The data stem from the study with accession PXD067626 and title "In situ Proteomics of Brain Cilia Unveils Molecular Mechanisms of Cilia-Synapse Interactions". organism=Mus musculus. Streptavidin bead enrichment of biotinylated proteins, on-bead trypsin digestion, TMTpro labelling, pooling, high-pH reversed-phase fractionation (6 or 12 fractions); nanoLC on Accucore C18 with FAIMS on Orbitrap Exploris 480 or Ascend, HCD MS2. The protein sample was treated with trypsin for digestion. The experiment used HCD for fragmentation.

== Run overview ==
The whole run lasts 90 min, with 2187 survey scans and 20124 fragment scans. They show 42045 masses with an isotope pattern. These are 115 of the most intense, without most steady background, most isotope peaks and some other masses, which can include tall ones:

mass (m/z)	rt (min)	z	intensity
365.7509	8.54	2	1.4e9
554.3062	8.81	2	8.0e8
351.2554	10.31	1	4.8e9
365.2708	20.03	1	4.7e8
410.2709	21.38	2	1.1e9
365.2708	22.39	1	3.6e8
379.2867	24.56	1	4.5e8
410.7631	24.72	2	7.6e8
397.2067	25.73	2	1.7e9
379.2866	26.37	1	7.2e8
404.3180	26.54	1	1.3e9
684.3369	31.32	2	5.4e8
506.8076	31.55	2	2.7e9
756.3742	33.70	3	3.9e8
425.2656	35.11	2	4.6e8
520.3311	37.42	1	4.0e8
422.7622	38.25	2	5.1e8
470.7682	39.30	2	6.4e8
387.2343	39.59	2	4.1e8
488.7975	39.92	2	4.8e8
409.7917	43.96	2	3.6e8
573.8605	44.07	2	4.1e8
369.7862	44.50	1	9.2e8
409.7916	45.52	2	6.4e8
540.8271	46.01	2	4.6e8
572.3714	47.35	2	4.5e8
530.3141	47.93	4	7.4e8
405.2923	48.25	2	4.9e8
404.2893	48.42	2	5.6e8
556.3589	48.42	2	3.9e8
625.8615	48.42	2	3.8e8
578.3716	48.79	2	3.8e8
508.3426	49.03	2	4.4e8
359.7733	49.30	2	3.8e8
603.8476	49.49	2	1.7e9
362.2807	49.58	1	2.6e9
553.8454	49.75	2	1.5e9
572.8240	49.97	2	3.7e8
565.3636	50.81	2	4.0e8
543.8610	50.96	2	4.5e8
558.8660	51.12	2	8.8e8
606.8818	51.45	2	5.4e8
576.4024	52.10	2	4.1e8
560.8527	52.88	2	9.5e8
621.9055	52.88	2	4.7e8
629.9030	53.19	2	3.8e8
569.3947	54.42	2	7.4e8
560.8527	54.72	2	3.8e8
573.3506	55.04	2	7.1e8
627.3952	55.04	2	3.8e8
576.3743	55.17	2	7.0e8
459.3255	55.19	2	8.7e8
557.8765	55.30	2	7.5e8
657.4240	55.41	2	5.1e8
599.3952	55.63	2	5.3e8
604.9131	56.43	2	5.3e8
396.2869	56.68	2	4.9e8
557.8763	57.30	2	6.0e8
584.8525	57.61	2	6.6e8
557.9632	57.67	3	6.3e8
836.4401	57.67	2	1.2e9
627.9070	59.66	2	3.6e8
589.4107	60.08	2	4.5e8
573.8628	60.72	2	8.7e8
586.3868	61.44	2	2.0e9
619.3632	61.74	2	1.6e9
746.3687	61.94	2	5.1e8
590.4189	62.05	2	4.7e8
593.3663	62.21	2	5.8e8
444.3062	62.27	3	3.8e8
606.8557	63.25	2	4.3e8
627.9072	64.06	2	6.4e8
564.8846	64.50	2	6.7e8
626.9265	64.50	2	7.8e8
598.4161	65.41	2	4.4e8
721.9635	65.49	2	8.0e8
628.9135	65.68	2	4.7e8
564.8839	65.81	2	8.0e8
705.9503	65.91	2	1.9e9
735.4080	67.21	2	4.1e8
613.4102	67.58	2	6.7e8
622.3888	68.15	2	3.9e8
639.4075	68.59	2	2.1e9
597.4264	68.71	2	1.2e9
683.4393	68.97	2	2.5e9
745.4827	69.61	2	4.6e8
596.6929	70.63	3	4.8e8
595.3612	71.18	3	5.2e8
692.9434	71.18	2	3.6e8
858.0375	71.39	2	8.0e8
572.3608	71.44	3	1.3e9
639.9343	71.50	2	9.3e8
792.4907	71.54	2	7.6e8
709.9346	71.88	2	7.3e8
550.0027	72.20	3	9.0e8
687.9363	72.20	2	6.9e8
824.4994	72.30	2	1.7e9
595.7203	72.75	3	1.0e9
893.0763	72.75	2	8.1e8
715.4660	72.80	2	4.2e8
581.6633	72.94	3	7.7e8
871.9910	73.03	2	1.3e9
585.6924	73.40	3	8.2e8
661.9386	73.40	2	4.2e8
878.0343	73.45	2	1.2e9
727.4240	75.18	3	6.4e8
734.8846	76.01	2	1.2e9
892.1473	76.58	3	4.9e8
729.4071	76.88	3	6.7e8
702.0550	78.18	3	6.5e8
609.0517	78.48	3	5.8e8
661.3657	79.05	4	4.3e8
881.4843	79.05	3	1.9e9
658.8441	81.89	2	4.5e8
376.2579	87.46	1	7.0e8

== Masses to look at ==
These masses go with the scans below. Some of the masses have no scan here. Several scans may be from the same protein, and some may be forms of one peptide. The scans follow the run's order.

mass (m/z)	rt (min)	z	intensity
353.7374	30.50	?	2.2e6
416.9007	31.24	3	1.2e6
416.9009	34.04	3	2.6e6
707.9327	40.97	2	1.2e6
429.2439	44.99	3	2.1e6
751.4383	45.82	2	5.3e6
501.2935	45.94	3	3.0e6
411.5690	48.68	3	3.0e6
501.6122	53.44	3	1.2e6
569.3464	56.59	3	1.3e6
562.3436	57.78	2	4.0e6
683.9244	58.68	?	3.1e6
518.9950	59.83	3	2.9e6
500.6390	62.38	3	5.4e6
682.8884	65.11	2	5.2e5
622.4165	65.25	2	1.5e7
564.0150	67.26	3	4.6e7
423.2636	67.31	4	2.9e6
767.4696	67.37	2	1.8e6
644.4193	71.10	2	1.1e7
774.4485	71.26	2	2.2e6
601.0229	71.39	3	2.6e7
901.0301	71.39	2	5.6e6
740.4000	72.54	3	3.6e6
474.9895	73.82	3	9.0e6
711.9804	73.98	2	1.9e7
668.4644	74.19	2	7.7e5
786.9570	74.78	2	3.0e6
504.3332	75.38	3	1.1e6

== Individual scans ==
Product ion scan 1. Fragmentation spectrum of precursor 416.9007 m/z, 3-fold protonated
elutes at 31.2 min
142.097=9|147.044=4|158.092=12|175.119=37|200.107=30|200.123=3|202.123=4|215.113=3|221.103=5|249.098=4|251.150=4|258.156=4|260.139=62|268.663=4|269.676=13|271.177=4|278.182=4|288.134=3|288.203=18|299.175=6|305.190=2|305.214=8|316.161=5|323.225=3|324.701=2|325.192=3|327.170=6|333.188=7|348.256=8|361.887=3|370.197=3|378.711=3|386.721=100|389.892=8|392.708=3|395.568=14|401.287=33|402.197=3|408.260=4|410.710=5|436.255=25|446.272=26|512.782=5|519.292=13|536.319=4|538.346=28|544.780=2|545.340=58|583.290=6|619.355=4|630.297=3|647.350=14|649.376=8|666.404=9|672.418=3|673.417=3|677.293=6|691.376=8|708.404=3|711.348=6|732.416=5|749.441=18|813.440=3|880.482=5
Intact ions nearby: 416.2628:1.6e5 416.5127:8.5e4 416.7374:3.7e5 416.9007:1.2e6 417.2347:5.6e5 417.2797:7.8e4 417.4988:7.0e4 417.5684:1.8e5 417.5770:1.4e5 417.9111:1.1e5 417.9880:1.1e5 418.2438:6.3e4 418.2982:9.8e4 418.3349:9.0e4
Putative IDs:
  [TMTpro]-MM[Oxidation]QHLLR, probability 99%
Explained peaks: 158.092 [y1-NH3], 175.119 [y1], 269.676 [y4^2+], 271.177 [y2-NH3], 288.203 [y2], 305.214 [cleaved tag], 325.192 [y5-NH3^2+], 395.568 [prec-CH4SO^3+], 401.287 [y3], 408.260 [a1], 436.255 [b1], 519.292 [b2-CH4SO], 538.346 [y4], 583.290 [b2], 647.350 [b3-CH4SO], 649.376 [y5-NH3], 666.404 [y5], 711.348 [b3], 749.441 [y6-CH4SO], 813.440 [y6]

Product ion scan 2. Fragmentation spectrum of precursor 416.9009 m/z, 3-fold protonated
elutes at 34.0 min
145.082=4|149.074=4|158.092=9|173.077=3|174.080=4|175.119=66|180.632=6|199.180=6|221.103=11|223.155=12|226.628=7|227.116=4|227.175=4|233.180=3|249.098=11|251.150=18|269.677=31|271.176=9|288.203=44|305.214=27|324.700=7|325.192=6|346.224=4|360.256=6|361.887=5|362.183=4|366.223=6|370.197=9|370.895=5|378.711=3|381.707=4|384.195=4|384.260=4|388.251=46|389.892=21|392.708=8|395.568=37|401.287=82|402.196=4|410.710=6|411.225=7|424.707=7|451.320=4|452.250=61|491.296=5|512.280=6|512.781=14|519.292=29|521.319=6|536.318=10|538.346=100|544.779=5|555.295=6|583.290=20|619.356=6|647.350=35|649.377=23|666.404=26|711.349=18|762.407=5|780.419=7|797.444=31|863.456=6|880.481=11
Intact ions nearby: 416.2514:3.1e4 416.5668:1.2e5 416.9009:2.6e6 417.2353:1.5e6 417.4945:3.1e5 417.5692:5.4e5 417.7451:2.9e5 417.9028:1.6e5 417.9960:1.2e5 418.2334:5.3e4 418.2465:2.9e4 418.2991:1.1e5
The same precursor as scan 1, but 3 min later. A modification may sit on another residue here, which would move the fragments between the two sites. The peaks in common include that scan's b2, b3, y1, y2, y3, y4, y4^2+ and y5.
Putative IDs:
  [TMTpro]-M[Oxidation]MQHLLR, probability 99%
Explained peaks: 158.092 [y1-NH3], 175.119 [y1], 199.180 [internal-LL-CO], 223.155 [internal-HL-CO], 227.175 [internal-LL], 251.150 [internal-HL], 269.677 [y4^2+], 271.176 [y2-NH3], 288.203 [y2], 305.214 [cleaved tag], 325.192 [y5-NH3^2+], 384.260 [y3-NH3], 395.568 [prec-CH4SO^3+], 401.287 [y3], 411.225 [prec-NH3^3+], 424.707 [b4^2+], 452.250 [b1], 519.292 [b2-CH4SO], 521.319 [y4-NH3], 538.346 [y4], 555.295 [a2], 583.290 [b2], 647.350 [b3-CH4SO], 649.377 [y5-NH3], 666.404 [y5], 711.349 [b3], 780.419 [y6-NH3], 797.444 [y6]

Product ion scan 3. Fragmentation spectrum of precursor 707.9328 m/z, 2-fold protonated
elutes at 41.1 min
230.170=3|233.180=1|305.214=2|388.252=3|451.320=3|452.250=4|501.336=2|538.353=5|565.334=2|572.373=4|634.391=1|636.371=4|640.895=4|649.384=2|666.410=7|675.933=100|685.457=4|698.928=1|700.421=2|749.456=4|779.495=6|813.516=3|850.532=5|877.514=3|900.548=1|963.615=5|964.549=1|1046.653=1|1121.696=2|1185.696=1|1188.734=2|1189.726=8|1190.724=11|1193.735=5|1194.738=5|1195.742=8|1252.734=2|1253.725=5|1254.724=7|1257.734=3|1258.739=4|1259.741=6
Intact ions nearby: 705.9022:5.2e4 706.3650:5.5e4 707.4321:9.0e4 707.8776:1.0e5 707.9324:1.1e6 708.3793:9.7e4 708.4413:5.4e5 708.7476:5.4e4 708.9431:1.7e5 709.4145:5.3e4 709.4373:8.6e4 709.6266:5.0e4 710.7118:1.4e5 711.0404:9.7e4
Putative IDs:
  [TMTpro]-M[Oxidation]LAIQSK[TMTpro], probability 99%
Explained peaks: 305.214 [cleaved tag], 451.320 [y1], 452.250 [b1], 501.336 [b2-CH4SO], 538.353 [y2], 565.334 [b2], 572.373 [b3-CH4SO], 636.371 [b3], 649.384 [y3-NH3], 666.410 [y3], 675.933 [prec-CH4SO^2+], 685.457 [b4-CH4SO], 698.928 [prec-H2O^2+], 749.456 [b4], 779.495 [y4], 813.516 [b5-CH4SO], 850.532 [y5], 877.514 [b5], 900.548 [b6-CH4SO], 963.615 [y6], 964.549 [b6]

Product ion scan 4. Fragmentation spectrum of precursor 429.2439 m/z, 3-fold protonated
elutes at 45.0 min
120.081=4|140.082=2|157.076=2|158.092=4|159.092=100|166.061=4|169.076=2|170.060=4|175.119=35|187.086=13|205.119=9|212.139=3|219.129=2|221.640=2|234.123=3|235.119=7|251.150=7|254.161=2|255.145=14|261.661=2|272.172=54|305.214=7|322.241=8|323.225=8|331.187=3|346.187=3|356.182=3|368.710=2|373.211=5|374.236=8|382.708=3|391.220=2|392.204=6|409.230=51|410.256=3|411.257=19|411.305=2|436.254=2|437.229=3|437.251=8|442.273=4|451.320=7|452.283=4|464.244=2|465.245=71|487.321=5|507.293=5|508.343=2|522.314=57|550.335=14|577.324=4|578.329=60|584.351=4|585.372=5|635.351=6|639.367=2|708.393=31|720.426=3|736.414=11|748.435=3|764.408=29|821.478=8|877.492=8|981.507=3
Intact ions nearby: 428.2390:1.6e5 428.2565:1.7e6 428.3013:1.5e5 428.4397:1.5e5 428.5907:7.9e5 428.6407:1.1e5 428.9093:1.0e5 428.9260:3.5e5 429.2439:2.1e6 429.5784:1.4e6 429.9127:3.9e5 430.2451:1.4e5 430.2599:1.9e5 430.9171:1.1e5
Putative IDs:
  [TMTpro]-C[Carbamidomethyl]LWIHPR, probability 99%
Explained peaks: 158.092 [y1-NH3], 159.092 [imm. W], 175.119 [y1], 205.119 [y3^2+], 235.119 [internal-HP], 251.150 [internal-IH], 254.161 [y2-H2O], 255.145 [y2-NH3], 261.661 [y4^2+], 272.172 [y2], 305.214 [cleaved tag], 346.187 [y5-NH3^2+], 391.220 [y3-H2O], 392.204 [y3-NH3], 409.230 [y3], 437.229 [internal-WIH], 437.251 [a1], 465.245 [b1], 522.314 [y4], 550.335 [a2], 578.329 [b2], 708.393 [y5], 736.414 [a3], 764.408 [b3], 821.478 [y6], 877.492 [b4]

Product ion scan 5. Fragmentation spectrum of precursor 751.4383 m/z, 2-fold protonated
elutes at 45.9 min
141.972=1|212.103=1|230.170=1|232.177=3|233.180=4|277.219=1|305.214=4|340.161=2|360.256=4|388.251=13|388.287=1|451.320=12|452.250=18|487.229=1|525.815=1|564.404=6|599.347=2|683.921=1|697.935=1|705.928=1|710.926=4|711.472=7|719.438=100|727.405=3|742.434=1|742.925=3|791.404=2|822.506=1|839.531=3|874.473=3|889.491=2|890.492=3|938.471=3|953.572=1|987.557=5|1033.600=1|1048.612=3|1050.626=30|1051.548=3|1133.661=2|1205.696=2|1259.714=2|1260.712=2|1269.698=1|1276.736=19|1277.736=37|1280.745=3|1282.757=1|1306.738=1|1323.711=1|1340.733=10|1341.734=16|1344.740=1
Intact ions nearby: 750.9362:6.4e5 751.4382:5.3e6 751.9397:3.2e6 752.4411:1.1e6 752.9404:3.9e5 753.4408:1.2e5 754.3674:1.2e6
Putative IDs:
  [TMTpro]-M[Oxidation]PNQFLK[TMTpro], probability 99%
Explained peaks: 305.214 [cleaved tag], 340.161 [internal-PNQ], 451.320 [y1], 452.250 [b1], 487.229 [internal-PNQF], 525.815 [y6^2+], 564.404 [y2], 599.347 [b3-CH4SO], 711.472 [y3], 719.438 [prec-CH4SO^2+], 727.405 [b4-CH4SO], 742.434 [prec-H2O^2+], 742.925 [prec-NH3^2+], 791.404 [b4], 822.506 [y4-NH3], 839.531 [y4], 874.473 [b5-CH4SO], 938.471 [b5], 953.572 [y5], 987.557 [b6-CH4SO], 1033.600 [y6-NH3], 1050.626 [y6], 1051.548 [b6]

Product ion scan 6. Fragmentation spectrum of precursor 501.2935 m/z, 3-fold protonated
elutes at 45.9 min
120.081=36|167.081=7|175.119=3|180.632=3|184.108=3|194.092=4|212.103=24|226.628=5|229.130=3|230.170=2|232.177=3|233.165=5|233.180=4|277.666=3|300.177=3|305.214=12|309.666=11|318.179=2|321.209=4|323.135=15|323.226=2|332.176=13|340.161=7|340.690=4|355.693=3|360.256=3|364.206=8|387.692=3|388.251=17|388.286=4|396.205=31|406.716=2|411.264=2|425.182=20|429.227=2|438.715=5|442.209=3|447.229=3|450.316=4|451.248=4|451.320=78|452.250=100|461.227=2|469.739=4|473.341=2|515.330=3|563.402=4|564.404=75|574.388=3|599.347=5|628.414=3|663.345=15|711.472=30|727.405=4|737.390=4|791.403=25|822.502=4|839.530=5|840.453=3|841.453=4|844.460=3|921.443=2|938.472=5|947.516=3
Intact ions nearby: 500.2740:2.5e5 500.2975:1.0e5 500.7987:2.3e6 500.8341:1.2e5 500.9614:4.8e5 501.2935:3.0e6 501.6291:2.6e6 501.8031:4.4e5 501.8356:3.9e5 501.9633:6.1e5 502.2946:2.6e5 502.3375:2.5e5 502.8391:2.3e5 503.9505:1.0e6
The same neutral mass as scan 5, in a different charge state and at about the same time. The peaks in common include scan 5's b1, b4, b5, y1, y2, y3 and y4.
Putative IDs:
  [TMTpro]-M[Oxidation]PNQFLK[TMTpro], probability 99%
Explained peaks: 120.081 [imm. F], 184.108 [internal-PN-CO], 212.103 [internal-PN], 305.214 [cleaved tag], 340.161 [internal-PNQ], 451.320 [y1], 452.250 [b1], 564.404 [y2], 599.347 [b3-CH4SO], 663.345 [b3], 711.472 [y3], 727.405 [b4-CH4SO], 791.403 [b4], 822.502 [y4-NH3], 839.530 [y4], 921.443 [b5-NH3], 938.472 [b5]

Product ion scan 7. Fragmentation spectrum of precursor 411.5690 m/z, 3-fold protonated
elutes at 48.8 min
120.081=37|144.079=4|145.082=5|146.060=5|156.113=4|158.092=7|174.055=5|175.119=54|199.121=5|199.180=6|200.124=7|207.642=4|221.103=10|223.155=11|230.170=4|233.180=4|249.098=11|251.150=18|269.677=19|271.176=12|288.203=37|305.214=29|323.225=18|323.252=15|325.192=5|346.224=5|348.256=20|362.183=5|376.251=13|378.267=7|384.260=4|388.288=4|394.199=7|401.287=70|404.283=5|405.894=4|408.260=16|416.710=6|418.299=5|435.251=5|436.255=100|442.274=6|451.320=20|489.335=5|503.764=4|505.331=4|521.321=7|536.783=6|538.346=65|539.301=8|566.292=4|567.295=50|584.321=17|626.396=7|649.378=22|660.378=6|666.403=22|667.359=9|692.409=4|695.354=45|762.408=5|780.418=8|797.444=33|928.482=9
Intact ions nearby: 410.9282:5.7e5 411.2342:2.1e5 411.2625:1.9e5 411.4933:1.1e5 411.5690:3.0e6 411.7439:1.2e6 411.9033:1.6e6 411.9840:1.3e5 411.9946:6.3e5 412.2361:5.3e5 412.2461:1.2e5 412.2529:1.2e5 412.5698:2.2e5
Against scan 1, this peptide measures about 16.00 Da lighter. Shared peaks include that scan's b1, y1, y2, y3, y4, y4^2+ and y5. Moved by the same mass: that scan's b2 to 567.295, b3 to 695.354, y6 to 797.444.
Putative IDs:
  [TMTpro]-MMQHLLR, probability 99%
Explained peaks: 158.092 [y1-NH3], 175.119 [y1], 223.155 [internal-HL-CO], 251.150 [internal-HL], 269.677 [y4^2+], 271.176 [y2-NH3], 288.203 [y2], 305.214 [cleaved tag], 325.192 [y5-NH3^2+], 384.260 [y3-NH3], 401.287 [y3], 405.894 [prec-NH3^3+], 408.260 [a1], 416.710 [b4^2+], 436.255 [b1], 521.321 [y4-NH3], 538.346 [y4], 539.301 [a2], 567.295 [b2], 649.378 [y5-NH3], 666.403 [y5], 667.359 [a3], 695.354 [b3], 780.418 [y6-NH3], 797.444 [y6]

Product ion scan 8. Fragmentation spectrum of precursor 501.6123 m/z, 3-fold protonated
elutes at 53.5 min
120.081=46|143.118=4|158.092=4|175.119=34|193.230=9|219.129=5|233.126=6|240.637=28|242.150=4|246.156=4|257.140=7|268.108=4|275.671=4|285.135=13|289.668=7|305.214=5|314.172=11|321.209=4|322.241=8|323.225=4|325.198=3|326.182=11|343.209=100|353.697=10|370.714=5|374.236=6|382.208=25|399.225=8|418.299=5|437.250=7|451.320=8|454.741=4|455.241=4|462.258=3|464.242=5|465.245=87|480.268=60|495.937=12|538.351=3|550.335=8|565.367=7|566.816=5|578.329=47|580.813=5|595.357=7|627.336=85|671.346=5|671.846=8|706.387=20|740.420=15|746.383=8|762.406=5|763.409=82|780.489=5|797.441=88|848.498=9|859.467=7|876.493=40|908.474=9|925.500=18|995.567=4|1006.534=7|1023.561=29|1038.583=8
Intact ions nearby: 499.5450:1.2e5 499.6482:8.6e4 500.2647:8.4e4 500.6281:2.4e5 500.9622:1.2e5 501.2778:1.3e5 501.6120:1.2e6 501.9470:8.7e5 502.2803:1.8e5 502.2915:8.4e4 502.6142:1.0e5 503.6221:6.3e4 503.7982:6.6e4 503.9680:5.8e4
Putative IDs:
  [TMTpro]-C[Carbamidomethyl]LQGLFHPAR, probability 99%
Explained peaks: 120.081 [imm. F], 158.092 [y1-NH3], 175.119 [y1], 240.637 [y4^2+], 242.150 [internal-LQ], 246.156 [y2], 257.140 [internal-FH-CO], 285.135 [internal-FH], 305.214 [cleaved tag], 314.172 [y5^2+], 325.198 [y3-H2O], 326.182 [y3-NH3], 343.209 [y3], 370.714 [y6^2+], 399.225 [y7^2+], 437.250 [a1], 454.741 [y8-NH3^2+], 455.241 [internal-GLFH], 462.258 [y4-H2O], 465.245 [b1], 480.268 [y4], 495.937 [prec-NH3^3+], 550.335 [a2], 578.329 [b2], 580.813 [b7^2+], 627.336 [y5], 706.387 [b3], 740.420 [y6], 746.383 [b4-NH3], 763.409 [b4], 797.441 [y7], 848.498 [a5], 859.467 [b5-NH3], 876.493 [b5], 908.474 [y8-NH3], 925.500 [y8], 995.567 [a6], 1006.534 [b6-NH3], 1023.561 [b6], 1038.583 [y9]

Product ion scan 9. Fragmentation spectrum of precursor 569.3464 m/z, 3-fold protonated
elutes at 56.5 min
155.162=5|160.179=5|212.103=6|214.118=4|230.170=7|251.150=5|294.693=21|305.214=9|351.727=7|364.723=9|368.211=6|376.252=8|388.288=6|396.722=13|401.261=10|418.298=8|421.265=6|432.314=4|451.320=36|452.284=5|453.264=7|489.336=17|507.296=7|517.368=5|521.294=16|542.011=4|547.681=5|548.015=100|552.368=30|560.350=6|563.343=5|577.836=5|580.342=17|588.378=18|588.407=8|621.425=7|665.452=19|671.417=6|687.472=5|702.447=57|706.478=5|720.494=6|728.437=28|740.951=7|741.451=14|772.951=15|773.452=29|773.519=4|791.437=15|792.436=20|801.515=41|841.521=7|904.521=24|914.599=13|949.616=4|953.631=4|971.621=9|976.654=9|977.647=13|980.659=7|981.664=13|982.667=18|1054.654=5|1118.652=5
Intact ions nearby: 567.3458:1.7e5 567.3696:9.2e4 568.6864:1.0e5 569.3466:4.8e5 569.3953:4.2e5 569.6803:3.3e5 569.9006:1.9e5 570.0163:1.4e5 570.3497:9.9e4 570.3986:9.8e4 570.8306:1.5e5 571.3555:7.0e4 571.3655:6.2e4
Putative IDs:
  [TMTpro]-AIVNVIGM[Oxidation]HK[TMTpro], probability 99%
Explained peaks: 294.693 [y2^2+], 305.214 [cleaved tag], 364.723 [y4-CH4SO^2+], 368.211 [y3^2+], 376.252 [b1], 396.722 [y4^2+], 421.265 [y5-CH4SO^2+], 451.320 [y1], 453.264 [y5^2+], 489.336 [b2], 548.015 [prec-CH4SO^3+], 563.343 [prec-H2O^3+], 588.378 [y2], 588.407 [b3], 671.417 [y3-CH4SO], 702.447 [b4], 728.437 [y4-CH4SO], 773.519 [a5], 792.436 [y4], 801.515 [b5], 841.521 [y5-CH4SO], 914.599 [b6], 971.621 [b7], 1054.654 [b8-CH4SO], 1118.652 [b8]

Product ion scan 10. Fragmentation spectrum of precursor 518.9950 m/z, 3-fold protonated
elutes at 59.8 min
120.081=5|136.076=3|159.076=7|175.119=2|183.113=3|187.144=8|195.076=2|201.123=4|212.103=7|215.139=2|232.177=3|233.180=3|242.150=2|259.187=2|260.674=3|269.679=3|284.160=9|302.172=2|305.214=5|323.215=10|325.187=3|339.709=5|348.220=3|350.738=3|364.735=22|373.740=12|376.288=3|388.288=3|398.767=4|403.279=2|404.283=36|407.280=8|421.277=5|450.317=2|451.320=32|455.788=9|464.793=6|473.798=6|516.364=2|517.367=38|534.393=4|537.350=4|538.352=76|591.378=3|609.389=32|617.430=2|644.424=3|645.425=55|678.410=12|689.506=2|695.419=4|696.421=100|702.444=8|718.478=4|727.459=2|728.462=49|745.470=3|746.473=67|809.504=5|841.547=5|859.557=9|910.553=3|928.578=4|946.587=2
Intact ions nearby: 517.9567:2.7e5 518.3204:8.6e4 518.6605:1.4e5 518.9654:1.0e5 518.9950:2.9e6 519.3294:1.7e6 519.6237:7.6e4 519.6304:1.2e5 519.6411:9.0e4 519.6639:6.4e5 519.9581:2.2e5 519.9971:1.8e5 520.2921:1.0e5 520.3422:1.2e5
Putative IDs:
  [TMTpro]-VLQTISASK[TMTpro], probability 99%
Explained peaks: 159.076 [internal-SA], 183.113 [internal-IS-H2O], 187.144 [internal-TI-CO], 201.123 [internal-IS], 215.139 [internal-TI], 242.150 [internal-LQ], 260.674 [y2-H2O^2+], 269.679 [y2^2+], 284.160 [internal-TIS-H2O], 302.172 [internal-TIS], 305.214 [cleaved tag], 339.709 [y4-H2O^2+], 376.288 [a1], 404.283 [b1], 451.320 [y1], 517.367 [b2], 538.352 [y2], 591.378 [y3-H2O], 609.389 [y3], 617.430 [a3], 645.425 [b3], 678.410 [y4-H2O], 696.421 [y4], 718.478 [a4], 728.462 [b4-H2O], 746.473 [b4], 809.504 [y5], 841.547 [b5-H2O], 859.557 [b5], 910.553 [y6], 928.578 [b6-H2O], 946.587 [b6]

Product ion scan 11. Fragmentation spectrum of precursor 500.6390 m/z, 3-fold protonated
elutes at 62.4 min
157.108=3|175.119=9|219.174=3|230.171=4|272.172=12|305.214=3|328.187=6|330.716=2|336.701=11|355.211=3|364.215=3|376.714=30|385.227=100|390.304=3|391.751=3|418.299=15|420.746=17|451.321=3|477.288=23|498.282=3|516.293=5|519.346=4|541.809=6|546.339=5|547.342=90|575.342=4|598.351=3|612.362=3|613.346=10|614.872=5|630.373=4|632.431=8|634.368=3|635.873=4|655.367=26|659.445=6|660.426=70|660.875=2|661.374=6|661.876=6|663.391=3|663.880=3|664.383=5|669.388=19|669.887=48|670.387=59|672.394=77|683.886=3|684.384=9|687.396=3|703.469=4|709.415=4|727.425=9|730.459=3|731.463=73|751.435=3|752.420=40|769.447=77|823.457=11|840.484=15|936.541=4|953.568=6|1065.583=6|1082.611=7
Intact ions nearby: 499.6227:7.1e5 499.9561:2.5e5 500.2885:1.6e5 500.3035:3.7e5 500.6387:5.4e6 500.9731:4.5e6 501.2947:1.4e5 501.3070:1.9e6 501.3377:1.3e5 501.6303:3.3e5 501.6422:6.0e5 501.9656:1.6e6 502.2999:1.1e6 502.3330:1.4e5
Putative IDs:
  [TMTpro]-LEIAPPFRPR, probability 99%
Explained peaks: 157.108 [y1-H2O], 175.119 [y1], 272.172 [y2], 305.214 [cleaved tag], 328.187 [y5-NH3^2+], 336.701 [y5^2+], 376.714 [y6-NH3^2+], 385.227 [y6^2+], 390.304 [a1], 418.299 [b1], 420.746 [y7^2+], 477.288 [y8^2+], 498.282 [internal-PPFR], 519.346 [a2], 541.809 [y9^2+], 547.342 [b2], 575.342 [y4], 614.872 [b8^2+], 632.431 [a3], 655.367 [y5-NH3], 660.426 [b3], 672.394 [y5], 703.469 [a4], 731.463 [b4], 752.420 [y6-NH3], 769.447 [y6], 823.457 [y7-NH3], 840.484 [y7], 936.541 [y8-NH3], 953.568 [y8], 1065.583 [y9-NH3], 1082.611 [y9]

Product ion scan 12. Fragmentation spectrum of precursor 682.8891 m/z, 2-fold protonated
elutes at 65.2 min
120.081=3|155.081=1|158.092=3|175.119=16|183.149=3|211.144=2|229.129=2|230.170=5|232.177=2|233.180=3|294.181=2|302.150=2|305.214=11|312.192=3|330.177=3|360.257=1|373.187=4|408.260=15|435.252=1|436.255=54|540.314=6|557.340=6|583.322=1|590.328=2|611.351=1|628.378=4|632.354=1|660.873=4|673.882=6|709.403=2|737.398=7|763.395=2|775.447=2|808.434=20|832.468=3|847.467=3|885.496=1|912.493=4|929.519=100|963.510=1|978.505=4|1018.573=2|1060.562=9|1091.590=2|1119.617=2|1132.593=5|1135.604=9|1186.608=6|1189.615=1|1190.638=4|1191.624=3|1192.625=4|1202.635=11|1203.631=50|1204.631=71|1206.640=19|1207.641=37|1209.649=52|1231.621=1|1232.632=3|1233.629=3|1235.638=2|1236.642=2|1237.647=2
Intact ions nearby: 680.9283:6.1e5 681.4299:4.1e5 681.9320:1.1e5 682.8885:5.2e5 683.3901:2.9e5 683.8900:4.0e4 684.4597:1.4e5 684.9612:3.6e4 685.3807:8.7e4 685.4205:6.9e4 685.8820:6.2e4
Putative IDs:
  [TMTpro]-MPGFAPLTAR, probability 99%
Explained peaks: 120.081 [imm. F], 155.081 [internal-PG], 158.092 [y1-NH3], 175.119 [y1], 183.149 [internal-PL-CO], 211.144 [internal-PL], 229.129 [y2-NH3], 294.181 [internal-PLT-H2O], 302.150 [internal-PGF], 305.214 [cleaved tag], 312.192 [internal-PLT], 330.177 [y3-NH3], 373.187 [internal-PGFA], 408.260 [a1], 436.255 [b1], 540.314 [y5-NH3], 557.340 [y5], 583.322 [internal-PGFAPL], 590.328 [b3], 611.351 [y6-NH3], 628.378 [y6], 673.882 [prec-H2O^2+], 709.403 [a4], 737.398 [b4], 775.447 [y7], 808.434 [b5], 832.468 [y8], 912.493 [y9-NH3], 929.519 [y9], 1018.573 [b7], 1119.617 [b8]

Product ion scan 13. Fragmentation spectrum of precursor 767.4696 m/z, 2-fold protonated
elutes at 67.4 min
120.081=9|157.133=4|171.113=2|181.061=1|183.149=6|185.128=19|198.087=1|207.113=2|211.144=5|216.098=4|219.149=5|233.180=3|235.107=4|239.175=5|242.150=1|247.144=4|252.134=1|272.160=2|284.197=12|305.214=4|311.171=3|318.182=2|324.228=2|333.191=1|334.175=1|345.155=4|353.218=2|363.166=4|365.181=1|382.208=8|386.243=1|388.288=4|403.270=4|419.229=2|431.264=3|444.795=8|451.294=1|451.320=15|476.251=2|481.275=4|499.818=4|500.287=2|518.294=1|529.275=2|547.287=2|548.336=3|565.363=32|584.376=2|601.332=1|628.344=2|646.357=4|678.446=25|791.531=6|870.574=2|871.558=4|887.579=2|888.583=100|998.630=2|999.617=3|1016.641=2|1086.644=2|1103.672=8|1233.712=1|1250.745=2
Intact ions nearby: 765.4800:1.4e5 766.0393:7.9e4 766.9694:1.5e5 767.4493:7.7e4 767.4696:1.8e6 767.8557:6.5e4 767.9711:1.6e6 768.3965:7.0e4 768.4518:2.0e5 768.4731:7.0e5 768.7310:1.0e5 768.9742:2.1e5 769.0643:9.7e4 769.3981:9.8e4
Putative IDs:
  LAVFSQPIINK[TMTpro], probability 99%
Explained peaks: 120.081 [imm. F], 157.133 [a2], 171.113 [internal-AV], 183.149 [internal-PI-CO], 185.128 [b2], 198.087 [internal-SQ-H2O], 207.113 [internal-FS-CO], 211.144 [internal-PI], 216.098 [internal-SQ], 219.149 [internal-VF-CO], 235.107 [internal-FS], 247.144 [internal-VF], 284.197 [b3], 305.214 [cleaved tag], 318.182 [internal-AVF], 324.228 [internal-PII], 334.175 [internal-VFS], 345.155 [internal-FSQ-H2O], 363.166 [internal-FSQ], 403.270 [a4], 431.264 [b4], 444.795 [y5^2+], 451.320 [y1], 500.287 [b5-H2O], 518.294 [b5], 548.336 [y2-NH3], 565.363 [y2], 628.344 [b6-H2O], 646.357 [b6], 678.446 [y3], 791.531 [y4], 871.558 [y5-NH3], 888.583 [y5], 999.617 [y6-NH3], 1016.641 [y6], 1086.644 [y7-NH3], 1103.672 [y7], 1233.712 [y8-NH3], 1250.745 [y8]

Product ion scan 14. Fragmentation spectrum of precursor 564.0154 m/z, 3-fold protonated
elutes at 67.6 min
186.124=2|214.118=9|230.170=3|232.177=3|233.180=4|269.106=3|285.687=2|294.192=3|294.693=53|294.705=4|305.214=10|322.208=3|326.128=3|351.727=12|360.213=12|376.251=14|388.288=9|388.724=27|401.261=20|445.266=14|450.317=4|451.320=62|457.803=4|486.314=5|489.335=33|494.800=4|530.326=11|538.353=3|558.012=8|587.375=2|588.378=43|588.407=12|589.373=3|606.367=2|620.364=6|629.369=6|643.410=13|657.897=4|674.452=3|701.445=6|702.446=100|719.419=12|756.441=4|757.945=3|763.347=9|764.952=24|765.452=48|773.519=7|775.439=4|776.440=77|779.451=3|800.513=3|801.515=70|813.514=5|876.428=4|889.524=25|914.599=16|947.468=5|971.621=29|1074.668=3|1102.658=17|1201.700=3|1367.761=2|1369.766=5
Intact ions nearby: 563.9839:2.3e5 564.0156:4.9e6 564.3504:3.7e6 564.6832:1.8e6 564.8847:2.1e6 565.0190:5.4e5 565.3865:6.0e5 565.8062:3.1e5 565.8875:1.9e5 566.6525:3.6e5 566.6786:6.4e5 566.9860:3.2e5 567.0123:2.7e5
Compared with scan 9, this peptide measures about 15.99 Da lighter. Shared peaks include scan 9's b3, b4, b5, b6, b7, y1, y2 and y2^2+. Shifted by that mass, divided by the ion's charge: that scan's b8 to 1102.658, y3^2+ to 360.213, y4 to 776.440, y4^2+ to 388.724, y5^2+ to 445.266.
Putative IDs:
  [TMTpro]-AIVNVIGMHK[TMTpro], probability 99%
Explained peaks: 186.124 [internal-VN-CO], 214.118 [internal-VN], 269.106 [internal-MH], 294.693 [y2^2+], 305.214 [cleaved tag], 326.128 [internal-GMH], 360.213 [y3^2+], 376.251 [b1], 388.724 [y4^2+], 445.266 [y5^2+], 451.320 [y1], 489.335 [b2], 494.800 [y6^2+], 558.012 [prec-H2O^3+], 588.378 [y2], 588.407 [b3], 620.364 [b9^2+], 657.897 [y9^2+], 674.452 [a4], 702.446 [b4], 719.419 [y3], 773.519 [a5], 776.440 [y4], 801.515 [b5], 889.524 [y5], 914.599 [b6], 971.621 [b7], 1074.668 [a8], 1102.658 [b8], 1201.700 [y8]

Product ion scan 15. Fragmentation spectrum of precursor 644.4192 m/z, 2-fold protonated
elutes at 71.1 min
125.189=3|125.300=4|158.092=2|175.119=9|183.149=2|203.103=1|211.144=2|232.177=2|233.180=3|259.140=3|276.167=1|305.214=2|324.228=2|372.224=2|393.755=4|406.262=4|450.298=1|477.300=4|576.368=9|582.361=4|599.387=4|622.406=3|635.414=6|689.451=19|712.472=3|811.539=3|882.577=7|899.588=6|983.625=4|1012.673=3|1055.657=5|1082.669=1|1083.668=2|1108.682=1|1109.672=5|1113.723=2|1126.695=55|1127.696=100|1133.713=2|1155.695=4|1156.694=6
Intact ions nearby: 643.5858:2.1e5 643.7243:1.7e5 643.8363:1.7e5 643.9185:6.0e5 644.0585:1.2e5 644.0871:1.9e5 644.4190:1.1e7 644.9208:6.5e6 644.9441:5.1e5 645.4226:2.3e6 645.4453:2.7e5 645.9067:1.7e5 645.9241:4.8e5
Putative IDs:
  [TMTpro]-TAVLPLLTR, probability 99%
Explained peaks: 158.092 [y1-NH3], 175.119 [y1], 259.140 [y2-NH3], 276.167 [y2], 305.214 [cleaved tag], 324.228 [internal-LPL], 372.224 [y3-NH3], 406.262 [b1], 477.300 [b2], 576.368 [b3], 582.361 [y5-NH3], 599.387 [y5], 635.414 [prec-H2O^2+], 689.451 [b4], 712.472 [y6], 811.539 [y7], 882.577 [y8], 899.588 [b6], 1012.673 [b7], 1113.723 [b8]

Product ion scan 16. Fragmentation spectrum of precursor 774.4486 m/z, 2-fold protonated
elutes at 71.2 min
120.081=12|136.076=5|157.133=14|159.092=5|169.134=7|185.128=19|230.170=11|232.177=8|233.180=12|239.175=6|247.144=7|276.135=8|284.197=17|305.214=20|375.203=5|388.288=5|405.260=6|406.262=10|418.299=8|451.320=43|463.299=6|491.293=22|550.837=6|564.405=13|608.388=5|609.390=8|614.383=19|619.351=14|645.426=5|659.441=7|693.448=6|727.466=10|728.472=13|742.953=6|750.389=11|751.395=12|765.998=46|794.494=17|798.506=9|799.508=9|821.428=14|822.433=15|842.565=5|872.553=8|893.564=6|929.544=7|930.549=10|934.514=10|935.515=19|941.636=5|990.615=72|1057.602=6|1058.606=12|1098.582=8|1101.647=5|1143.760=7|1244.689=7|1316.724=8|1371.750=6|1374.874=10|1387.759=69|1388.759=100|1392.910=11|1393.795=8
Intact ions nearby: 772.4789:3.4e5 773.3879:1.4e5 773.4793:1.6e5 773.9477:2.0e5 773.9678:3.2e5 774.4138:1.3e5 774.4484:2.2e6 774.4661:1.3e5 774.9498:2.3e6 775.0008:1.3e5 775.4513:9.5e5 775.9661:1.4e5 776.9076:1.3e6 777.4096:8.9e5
Putative IDs:
  [TMTpro]-WQMALYK[TMTpro], probability 99%
Explained peaks: 136.076 [imm. Y], 159.092 [imm. W], 305.214 [cleaved tag], 451.320 [y1], 463.299 [a1], 491.293 [b1], 614.383 [y2], 619.351 [b2], 727.466 [y3], 750.389 [b3], 798.506 [y4], 821.428 [b4], 929.544 [y5], 934.514 [b5], 1057.602 [y6]

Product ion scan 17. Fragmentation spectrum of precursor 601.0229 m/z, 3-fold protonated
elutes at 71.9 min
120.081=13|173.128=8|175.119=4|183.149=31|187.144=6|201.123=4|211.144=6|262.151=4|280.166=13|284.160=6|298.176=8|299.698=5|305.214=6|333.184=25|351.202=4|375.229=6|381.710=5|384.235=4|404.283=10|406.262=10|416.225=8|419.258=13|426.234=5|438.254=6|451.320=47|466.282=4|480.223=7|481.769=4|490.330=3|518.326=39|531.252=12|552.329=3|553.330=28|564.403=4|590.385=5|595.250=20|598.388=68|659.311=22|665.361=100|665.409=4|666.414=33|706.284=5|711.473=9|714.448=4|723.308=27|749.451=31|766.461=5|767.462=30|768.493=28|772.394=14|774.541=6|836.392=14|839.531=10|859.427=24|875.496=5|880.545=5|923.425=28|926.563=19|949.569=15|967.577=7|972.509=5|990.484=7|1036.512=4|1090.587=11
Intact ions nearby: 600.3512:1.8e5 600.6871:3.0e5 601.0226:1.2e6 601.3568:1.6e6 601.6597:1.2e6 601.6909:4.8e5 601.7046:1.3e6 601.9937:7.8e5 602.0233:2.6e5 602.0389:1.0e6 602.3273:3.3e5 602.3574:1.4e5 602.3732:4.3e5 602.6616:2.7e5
Putative IDs:
  [TMTpro]-NVM[Oxidation]PLSAGLFK[TMTpro], probability 99%
Explained peaks: 120.081 [imm. F], 280.166 [internal-PLS-H2O], 298.176 [internal-PLS], 299.698 [y2^2+], 305.214 [cleaved tag], 419.258 [b1], 426.234 [internal-PLSAG], 451.320 [y1], 490.330 [a2], 518.326 [b2], 598.388 [y2], 665.361 [b3], 711.473 [y3], 768.493 [y4], 839.531 [y5], 875.496 [b5], 926.563 [y6], 1090.587 [b8]

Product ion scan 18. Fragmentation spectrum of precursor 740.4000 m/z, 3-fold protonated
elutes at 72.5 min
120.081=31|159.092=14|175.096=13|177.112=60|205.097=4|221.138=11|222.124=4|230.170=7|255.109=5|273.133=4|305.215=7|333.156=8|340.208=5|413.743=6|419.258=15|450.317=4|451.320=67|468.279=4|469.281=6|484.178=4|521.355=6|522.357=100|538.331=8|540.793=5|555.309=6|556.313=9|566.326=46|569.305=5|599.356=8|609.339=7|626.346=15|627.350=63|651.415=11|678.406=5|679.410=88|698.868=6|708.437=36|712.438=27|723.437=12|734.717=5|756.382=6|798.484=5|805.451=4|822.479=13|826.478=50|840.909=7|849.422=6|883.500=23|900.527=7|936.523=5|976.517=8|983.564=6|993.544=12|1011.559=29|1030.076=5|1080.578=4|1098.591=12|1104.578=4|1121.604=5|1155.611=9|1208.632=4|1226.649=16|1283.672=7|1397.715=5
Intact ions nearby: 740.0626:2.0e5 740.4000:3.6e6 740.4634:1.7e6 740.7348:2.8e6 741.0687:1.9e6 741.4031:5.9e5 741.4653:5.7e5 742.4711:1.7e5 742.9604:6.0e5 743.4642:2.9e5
Putative IDs:
  [TMTpro]-NFIFGQSGAGNNWAK[TMTpro], probability 99%
Explained peaks: 120.081 [imm. F], 159.092 [imm. W], 205.097 [internal-FG], 305.215 [cleaved tag], 333.156 [internal-FGQ], 419.258 [b1], 451.320 [y1], 522.357 [y2], 538.331 [a2], 566.326 [b2], 651.415 [a3], 679.410 [b3], 708.437 [y3], 798.484 [a4], 805.451 [y4-NH3], 822.479 [y4], 826.478 [b4], 883.500 [b5], 936.523 [y5], 976.517 [y6-NH3], 983.564 [a6], 993.544 [y6], 1011.559 [b6], 1080.578 [b7-H2O], 1098.591 [b7], 1104.578 [y8-NH3], 1121.604 [y8], 1155.611 [b8], 1208.632 [y9], 1226.649 [b9], 1283.672 [b10], 1397.715 [b11]

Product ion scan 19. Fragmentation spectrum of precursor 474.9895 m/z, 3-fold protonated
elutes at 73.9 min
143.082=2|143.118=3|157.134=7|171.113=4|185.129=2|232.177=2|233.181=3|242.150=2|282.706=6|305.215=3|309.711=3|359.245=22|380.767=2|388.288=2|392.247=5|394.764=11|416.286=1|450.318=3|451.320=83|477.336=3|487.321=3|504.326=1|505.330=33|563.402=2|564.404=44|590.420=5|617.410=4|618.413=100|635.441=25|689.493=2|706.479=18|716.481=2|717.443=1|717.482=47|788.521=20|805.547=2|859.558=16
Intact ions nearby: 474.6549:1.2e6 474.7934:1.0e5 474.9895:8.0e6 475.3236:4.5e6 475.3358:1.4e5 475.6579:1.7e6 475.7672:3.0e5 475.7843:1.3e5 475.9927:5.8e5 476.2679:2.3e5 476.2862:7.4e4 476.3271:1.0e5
Putative IDs:
  [TMTpro]-SLIVAALK[TMTpro], probability 99%
Explained peaks: 143.082 [internal-AA], 143.118 [internal-VA-CO], 157.134 [internal-AL-CO], 171.113 [internal-VA], 185.129 [internal-AL], 242.150 [internal-VAA], 282.706 [y2^2+], 305.215 [cleaved tag], 309.711 [y3-NH3^2+], 392.247 [b1], 394.764 [y5-NH3^2+], 451.320 [y1], 477.336 [a2], 487.321 [b2-H2O], 505.330 [b2], 564.404 [y2], 590.420 [a3], 618.413 [b3], 635.441 [y3], 689.493 [a4], 706.479 [y4], 717.482 [b4], 788.521 [b5], 805.547 [y5], 859.558 [b6]

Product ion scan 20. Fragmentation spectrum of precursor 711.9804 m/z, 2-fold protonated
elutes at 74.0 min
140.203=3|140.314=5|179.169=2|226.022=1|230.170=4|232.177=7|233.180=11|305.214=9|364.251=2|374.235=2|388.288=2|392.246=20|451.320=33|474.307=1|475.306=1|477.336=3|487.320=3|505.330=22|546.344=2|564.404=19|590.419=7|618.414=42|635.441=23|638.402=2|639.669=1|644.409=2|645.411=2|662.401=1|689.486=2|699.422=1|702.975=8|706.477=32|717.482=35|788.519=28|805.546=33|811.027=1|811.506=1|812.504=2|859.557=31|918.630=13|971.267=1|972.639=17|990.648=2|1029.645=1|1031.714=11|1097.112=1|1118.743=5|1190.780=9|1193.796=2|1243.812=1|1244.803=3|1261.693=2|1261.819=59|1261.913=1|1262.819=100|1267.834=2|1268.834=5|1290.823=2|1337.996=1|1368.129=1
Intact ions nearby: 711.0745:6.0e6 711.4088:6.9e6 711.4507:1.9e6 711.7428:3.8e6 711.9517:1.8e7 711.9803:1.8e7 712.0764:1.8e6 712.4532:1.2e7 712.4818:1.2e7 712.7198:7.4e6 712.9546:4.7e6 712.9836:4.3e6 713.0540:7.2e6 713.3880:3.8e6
Same neutral mass as scan 19, in a different charge state and at about the same time. Shared peaks include scan 19's b4, b5, b6, y1, y2, y3, y4 and y5.
Putative IDs:
  [TMTpro]-SLIVAALK[TMTpro], probability 99%
Explained peaks: 305.214 [cleaved tag], 364.251 [a1], 392.246 [b1], 451.320 [y1], 477.336 [a2], 487.320 [b2-H2O], 505.330 [b2], 564.404 [y2], 590.419 [a3], 618.414 [b3], 635.441 [y3], 689.486 [a4], 702.975 [prec-H2O^2+], 706.477 [y4], 717.482 [b4], 788.519 [b5], 805.546 [y5], 859.557 [b6], 918.630 [y6], 972.639 [b7], 1031.714 [y7]

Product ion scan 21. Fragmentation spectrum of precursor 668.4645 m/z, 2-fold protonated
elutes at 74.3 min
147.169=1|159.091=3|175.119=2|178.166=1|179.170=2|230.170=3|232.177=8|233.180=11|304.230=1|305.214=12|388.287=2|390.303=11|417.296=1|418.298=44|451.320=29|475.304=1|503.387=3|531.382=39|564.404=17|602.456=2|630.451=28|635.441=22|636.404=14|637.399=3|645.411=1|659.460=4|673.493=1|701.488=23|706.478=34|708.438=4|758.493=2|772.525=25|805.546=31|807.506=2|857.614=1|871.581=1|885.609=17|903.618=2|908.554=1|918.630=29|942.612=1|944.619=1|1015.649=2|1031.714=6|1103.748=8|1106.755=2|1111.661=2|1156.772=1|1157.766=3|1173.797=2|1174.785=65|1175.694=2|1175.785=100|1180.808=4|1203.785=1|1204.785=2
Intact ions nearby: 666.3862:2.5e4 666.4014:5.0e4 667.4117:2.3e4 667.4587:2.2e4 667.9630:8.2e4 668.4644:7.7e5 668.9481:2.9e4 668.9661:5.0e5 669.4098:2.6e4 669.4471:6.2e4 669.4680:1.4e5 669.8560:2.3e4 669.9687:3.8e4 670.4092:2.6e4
Compared with scan 20, this peptide measures about 87.03 Da lighter. Recurring here: scan 20's y1, y2, y3, y4, y5 and y6. Moved by the same mass: that scan's b2 to 418.298 (b1 here), b3 to 531.382 (b2 here), b4 to 630.451 (b3 here), b5 to 701.488 (b4 here), b6 to 772.525 (b5 here).
Putative IDs:
  [TMTpro]-LIVAALK[TMTpro], probability 99%
Explained peaks: 305.214 [cleaved tag], 390.303 [a1], 418.298 [b1], 451.320 [y1], 503.387 [a2], 531.382 [b2], 564.404 [y2], 602.456 [a3], 630.451 [b3], 635.441 [y3], 659.460 [prec-H2O^2+], 673.493 [a4], 701.488 [b4], 706.478 [y4], 772.525 [b5], 805.546 [y5], 857.614 [a6], 885.609 [b6], 918.630 [y6]

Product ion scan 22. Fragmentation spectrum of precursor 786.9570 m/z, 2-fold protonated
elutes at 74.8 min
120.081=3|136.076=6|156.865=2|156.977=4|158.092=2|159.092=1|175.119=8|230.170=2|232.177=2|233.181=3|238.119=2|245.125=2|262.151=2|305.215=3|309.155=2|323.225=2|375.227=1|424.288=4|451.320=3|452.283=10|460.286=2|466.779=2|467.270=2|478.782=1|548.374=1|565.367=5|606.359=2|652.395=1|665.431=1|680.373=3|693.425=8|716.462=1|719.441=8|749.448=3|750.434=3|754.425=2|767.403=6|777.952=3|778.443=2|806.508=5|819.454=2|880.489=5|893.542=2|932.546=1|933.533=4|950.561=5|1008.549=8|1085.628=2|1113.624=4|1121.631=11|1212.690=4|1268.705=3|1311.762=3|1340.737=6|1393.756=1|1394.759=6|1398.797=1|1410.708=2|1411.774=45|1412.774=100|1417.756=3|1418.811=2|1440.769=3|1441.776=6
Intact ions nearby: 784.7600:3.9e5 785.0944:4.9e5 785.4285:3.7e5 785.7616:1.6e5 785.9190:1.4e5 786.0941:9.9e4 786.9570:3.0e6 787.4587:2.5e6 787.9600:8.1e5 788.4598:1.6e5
Putative IDs:
  [TMTpro]-FLQISGYVVSR, probability 99%
Explained peaks: 120.081 [imm. F], 136.076 [imm. Y], 158.092 [y1-NH3], 175.119 [y1], 245.125 [y2-NH3], 262.151 [y2], 305.215 [cleaved tag], 424.288 [a1], 452.283 [b1], 460.286 [y4], 565.367 [b2], 665.431 [a3], 680.373 [y6], 693.425 [b3], 767.403 [y7], 777.952 [prec-H2O^2+], 778.443 [prec-NH3^2+], 806.508 [b4], 880.489 [y8], 893.542 [b5], 932.546 [b6-H2O], 933.533 [b6-NH3], 950.561 [b6], 1008.549 [y9], 1085.628 [a7], 1113.624 [b7], 1121.631 [y10], 1212.690 [b8], 1311.762 [b9], 1398.797 [b10]

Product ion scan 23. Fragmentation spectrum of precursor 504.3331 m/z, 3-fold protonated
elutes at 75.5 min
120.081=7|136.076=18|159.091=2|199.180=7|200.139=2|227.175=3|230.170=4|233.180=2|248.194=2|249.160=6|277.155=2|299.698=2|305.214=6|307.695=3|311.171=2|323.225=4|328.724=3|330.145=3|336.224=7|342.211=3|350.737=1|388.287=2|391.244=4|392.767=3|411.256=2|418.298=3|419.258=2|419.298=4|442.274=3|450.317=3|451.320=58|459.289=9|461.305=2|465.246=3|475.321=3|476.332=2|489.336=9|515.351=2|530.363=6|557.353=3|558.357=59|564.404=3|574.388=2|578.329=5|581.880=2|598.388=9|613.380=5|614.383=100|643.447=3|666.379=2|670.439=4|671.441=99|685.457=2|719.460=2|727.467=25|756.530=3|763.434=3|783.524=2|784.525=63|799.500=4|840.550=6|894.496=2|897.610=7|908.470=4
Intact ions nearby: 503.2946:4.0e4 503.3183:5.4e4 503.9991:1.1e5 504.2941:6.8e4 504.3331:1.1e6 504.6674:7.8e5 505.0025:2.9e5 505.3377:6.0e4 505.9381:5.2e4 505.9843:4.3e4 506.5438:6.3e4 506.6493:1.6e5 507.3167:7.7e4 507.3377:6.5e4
Putative IDs:
  [TMTpro]-PGVLLIYK[TMTpro], probability 50%
  [TMTpro]-PGVLILYK[TMTpro], probability 50%
Explained peaks, taking the likeliest candidate: 136.076 [imm. Y], 199.180 [internal-LL-CO], 227.175 [internal-LL], 249.160 [internal-IY-CO], 277.155 [internal-IY], 305.214 [cleaved tag], 307.695 [y2^2+], 451.320 [y1], 459.289 [b2], 530.363 [a3], 558.357 [b3], 614.383 [y2], 643.447 [a4], 671.441 [b4], 727.467 [y3], 756.530 [a5], 784.525 [b5], 840.550 [y4], 897.610 [b6]

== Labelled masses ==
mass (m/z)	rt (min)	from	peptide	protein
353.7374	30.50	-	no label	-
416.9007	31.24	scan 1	[TMTpro]-MM[Oxidation]QHLLR	Ryr2
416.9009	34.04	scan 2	[TMTpro]-M[Oxidation]MQHLLR	Ryr2
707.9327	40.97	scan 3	[TMTpro]-M[Oxidation]LAIQSK[TMTpro]	Tubb3
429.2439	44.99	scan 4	[TMTpro]-C[Carbamidomethyl]LWIHPR	Osbpl8
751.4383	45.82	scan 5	[TMTpro]-M[Oxidation]PNQFLK[TMTpro]	Ryr2
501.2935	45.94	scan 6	[TMTpro]-M[Oxidation]PNQFLK[TMTpro]	Ryr2
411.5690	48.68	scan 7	[TMTpro]-MMQHLLR	Ryr2
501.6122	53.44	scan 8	[TMTpro]-C[Carbamidomethyl]LQGLFHPAR	Sf3b1
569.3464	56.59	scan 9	[TMTpro]-AIVNVIGM[Oxidation]HK[TMTpro]	Sf3b1
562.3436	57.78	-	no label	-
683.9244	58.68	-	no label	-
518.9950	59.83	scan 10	[TMTpro]-VLQTISASK[TMTpro]	Ryr2
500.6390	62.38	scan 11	[TMTpro]-LEIAPPFRPR	Prkcg
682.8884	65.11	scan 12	[TMTpro]-MPGFAPLTAR	Tubb3 (or a close relative)
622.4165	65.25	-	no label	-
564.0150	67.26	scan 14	[TMTpro]-AIVNVIGMHK[TMTpro]	Sf3b1
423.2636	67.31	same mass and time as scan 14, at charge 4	[TMTpro]-AIVNVIGMHK[TMTpro]	Sf3b1
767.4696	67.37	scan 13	LAVFSQPIINK[TMTpro]	Ryr2
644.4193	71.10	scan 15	[TMTpro]-TAVLPLLTR	Ryr2
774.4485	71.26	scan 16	[TMTpro]-WQMALYK[TMTpro]	Ryr2
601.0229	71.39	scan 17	[TMTpro]-NVM[Oxidation]PLSAGLFK[TMTpro]	Ryr2
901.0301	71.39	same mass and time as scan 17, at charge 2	[TMTpro]-NVM[Oxidation]PLSAGLFK[TMTpro]	Ryr2
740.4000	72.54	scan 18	[TMTpro]-NFIFGQSGAGNNWAK[TMTpro]	Tubb3
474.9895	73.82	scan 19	[TMTpro]-SLIVAALK[TMTpro]	Ryr2 (or a close relative)
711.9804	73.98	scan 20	[TMTpro]-SLIVAALK[TMTpro]	Ryr2 (or a close relative)
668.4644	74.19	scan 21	[TMTpro]-LIVAALK[TMTpro]	Ryr2 (or a close relative)
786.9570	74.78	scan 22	[TMTpro]-FLQISGYVVSR	Ryr2
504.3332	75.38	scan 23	[TMTpro]-PGVLLIYK[TMTpro] (I or L uncertain)	Osbpl8 (or a close relative)

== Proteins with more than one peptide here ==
- Scans 1, 2, 5, 6, 7, 10, 13, 15, 16, 17, 19, 20, 21 and 22: 10 peptides of Ryanodine receptor 2 (Ryr2, E9Q401). These scans cover residues 1563-1573, 1600-1606, 2521-2529, 2583-2589, 2894-2904, 3298-3308, 3463-3470, 3525-3531 and 3739-3747 of its 4966 residues. 2 of the peptides could also come from a close relative.
- Scans 3, 12 and 18: 3 peptides of Tubulin beta-3 chain (Tubb3, Q9ERD7). These scans cover residues 89-103, 267-276 and 330-336 of its 450 residues. 1 of the peptides could also come from a close relative.
- Scans 4 and 23: 2 peptides of Oxysterol-binding protein-related protein 8 (Osbpl8, B9EJ86). These scans cover residues 173-180 and 494-500 of its 889 residues. 1 of the peptides could also come from a close relative.
- Scans 8, 9 and 14: 2 peptides of Splicing factor 3B subunit 1 (Sf3b1, Q99NB9). These scans cover residues 999-1008 and 1250-1259 of its 1304 residues.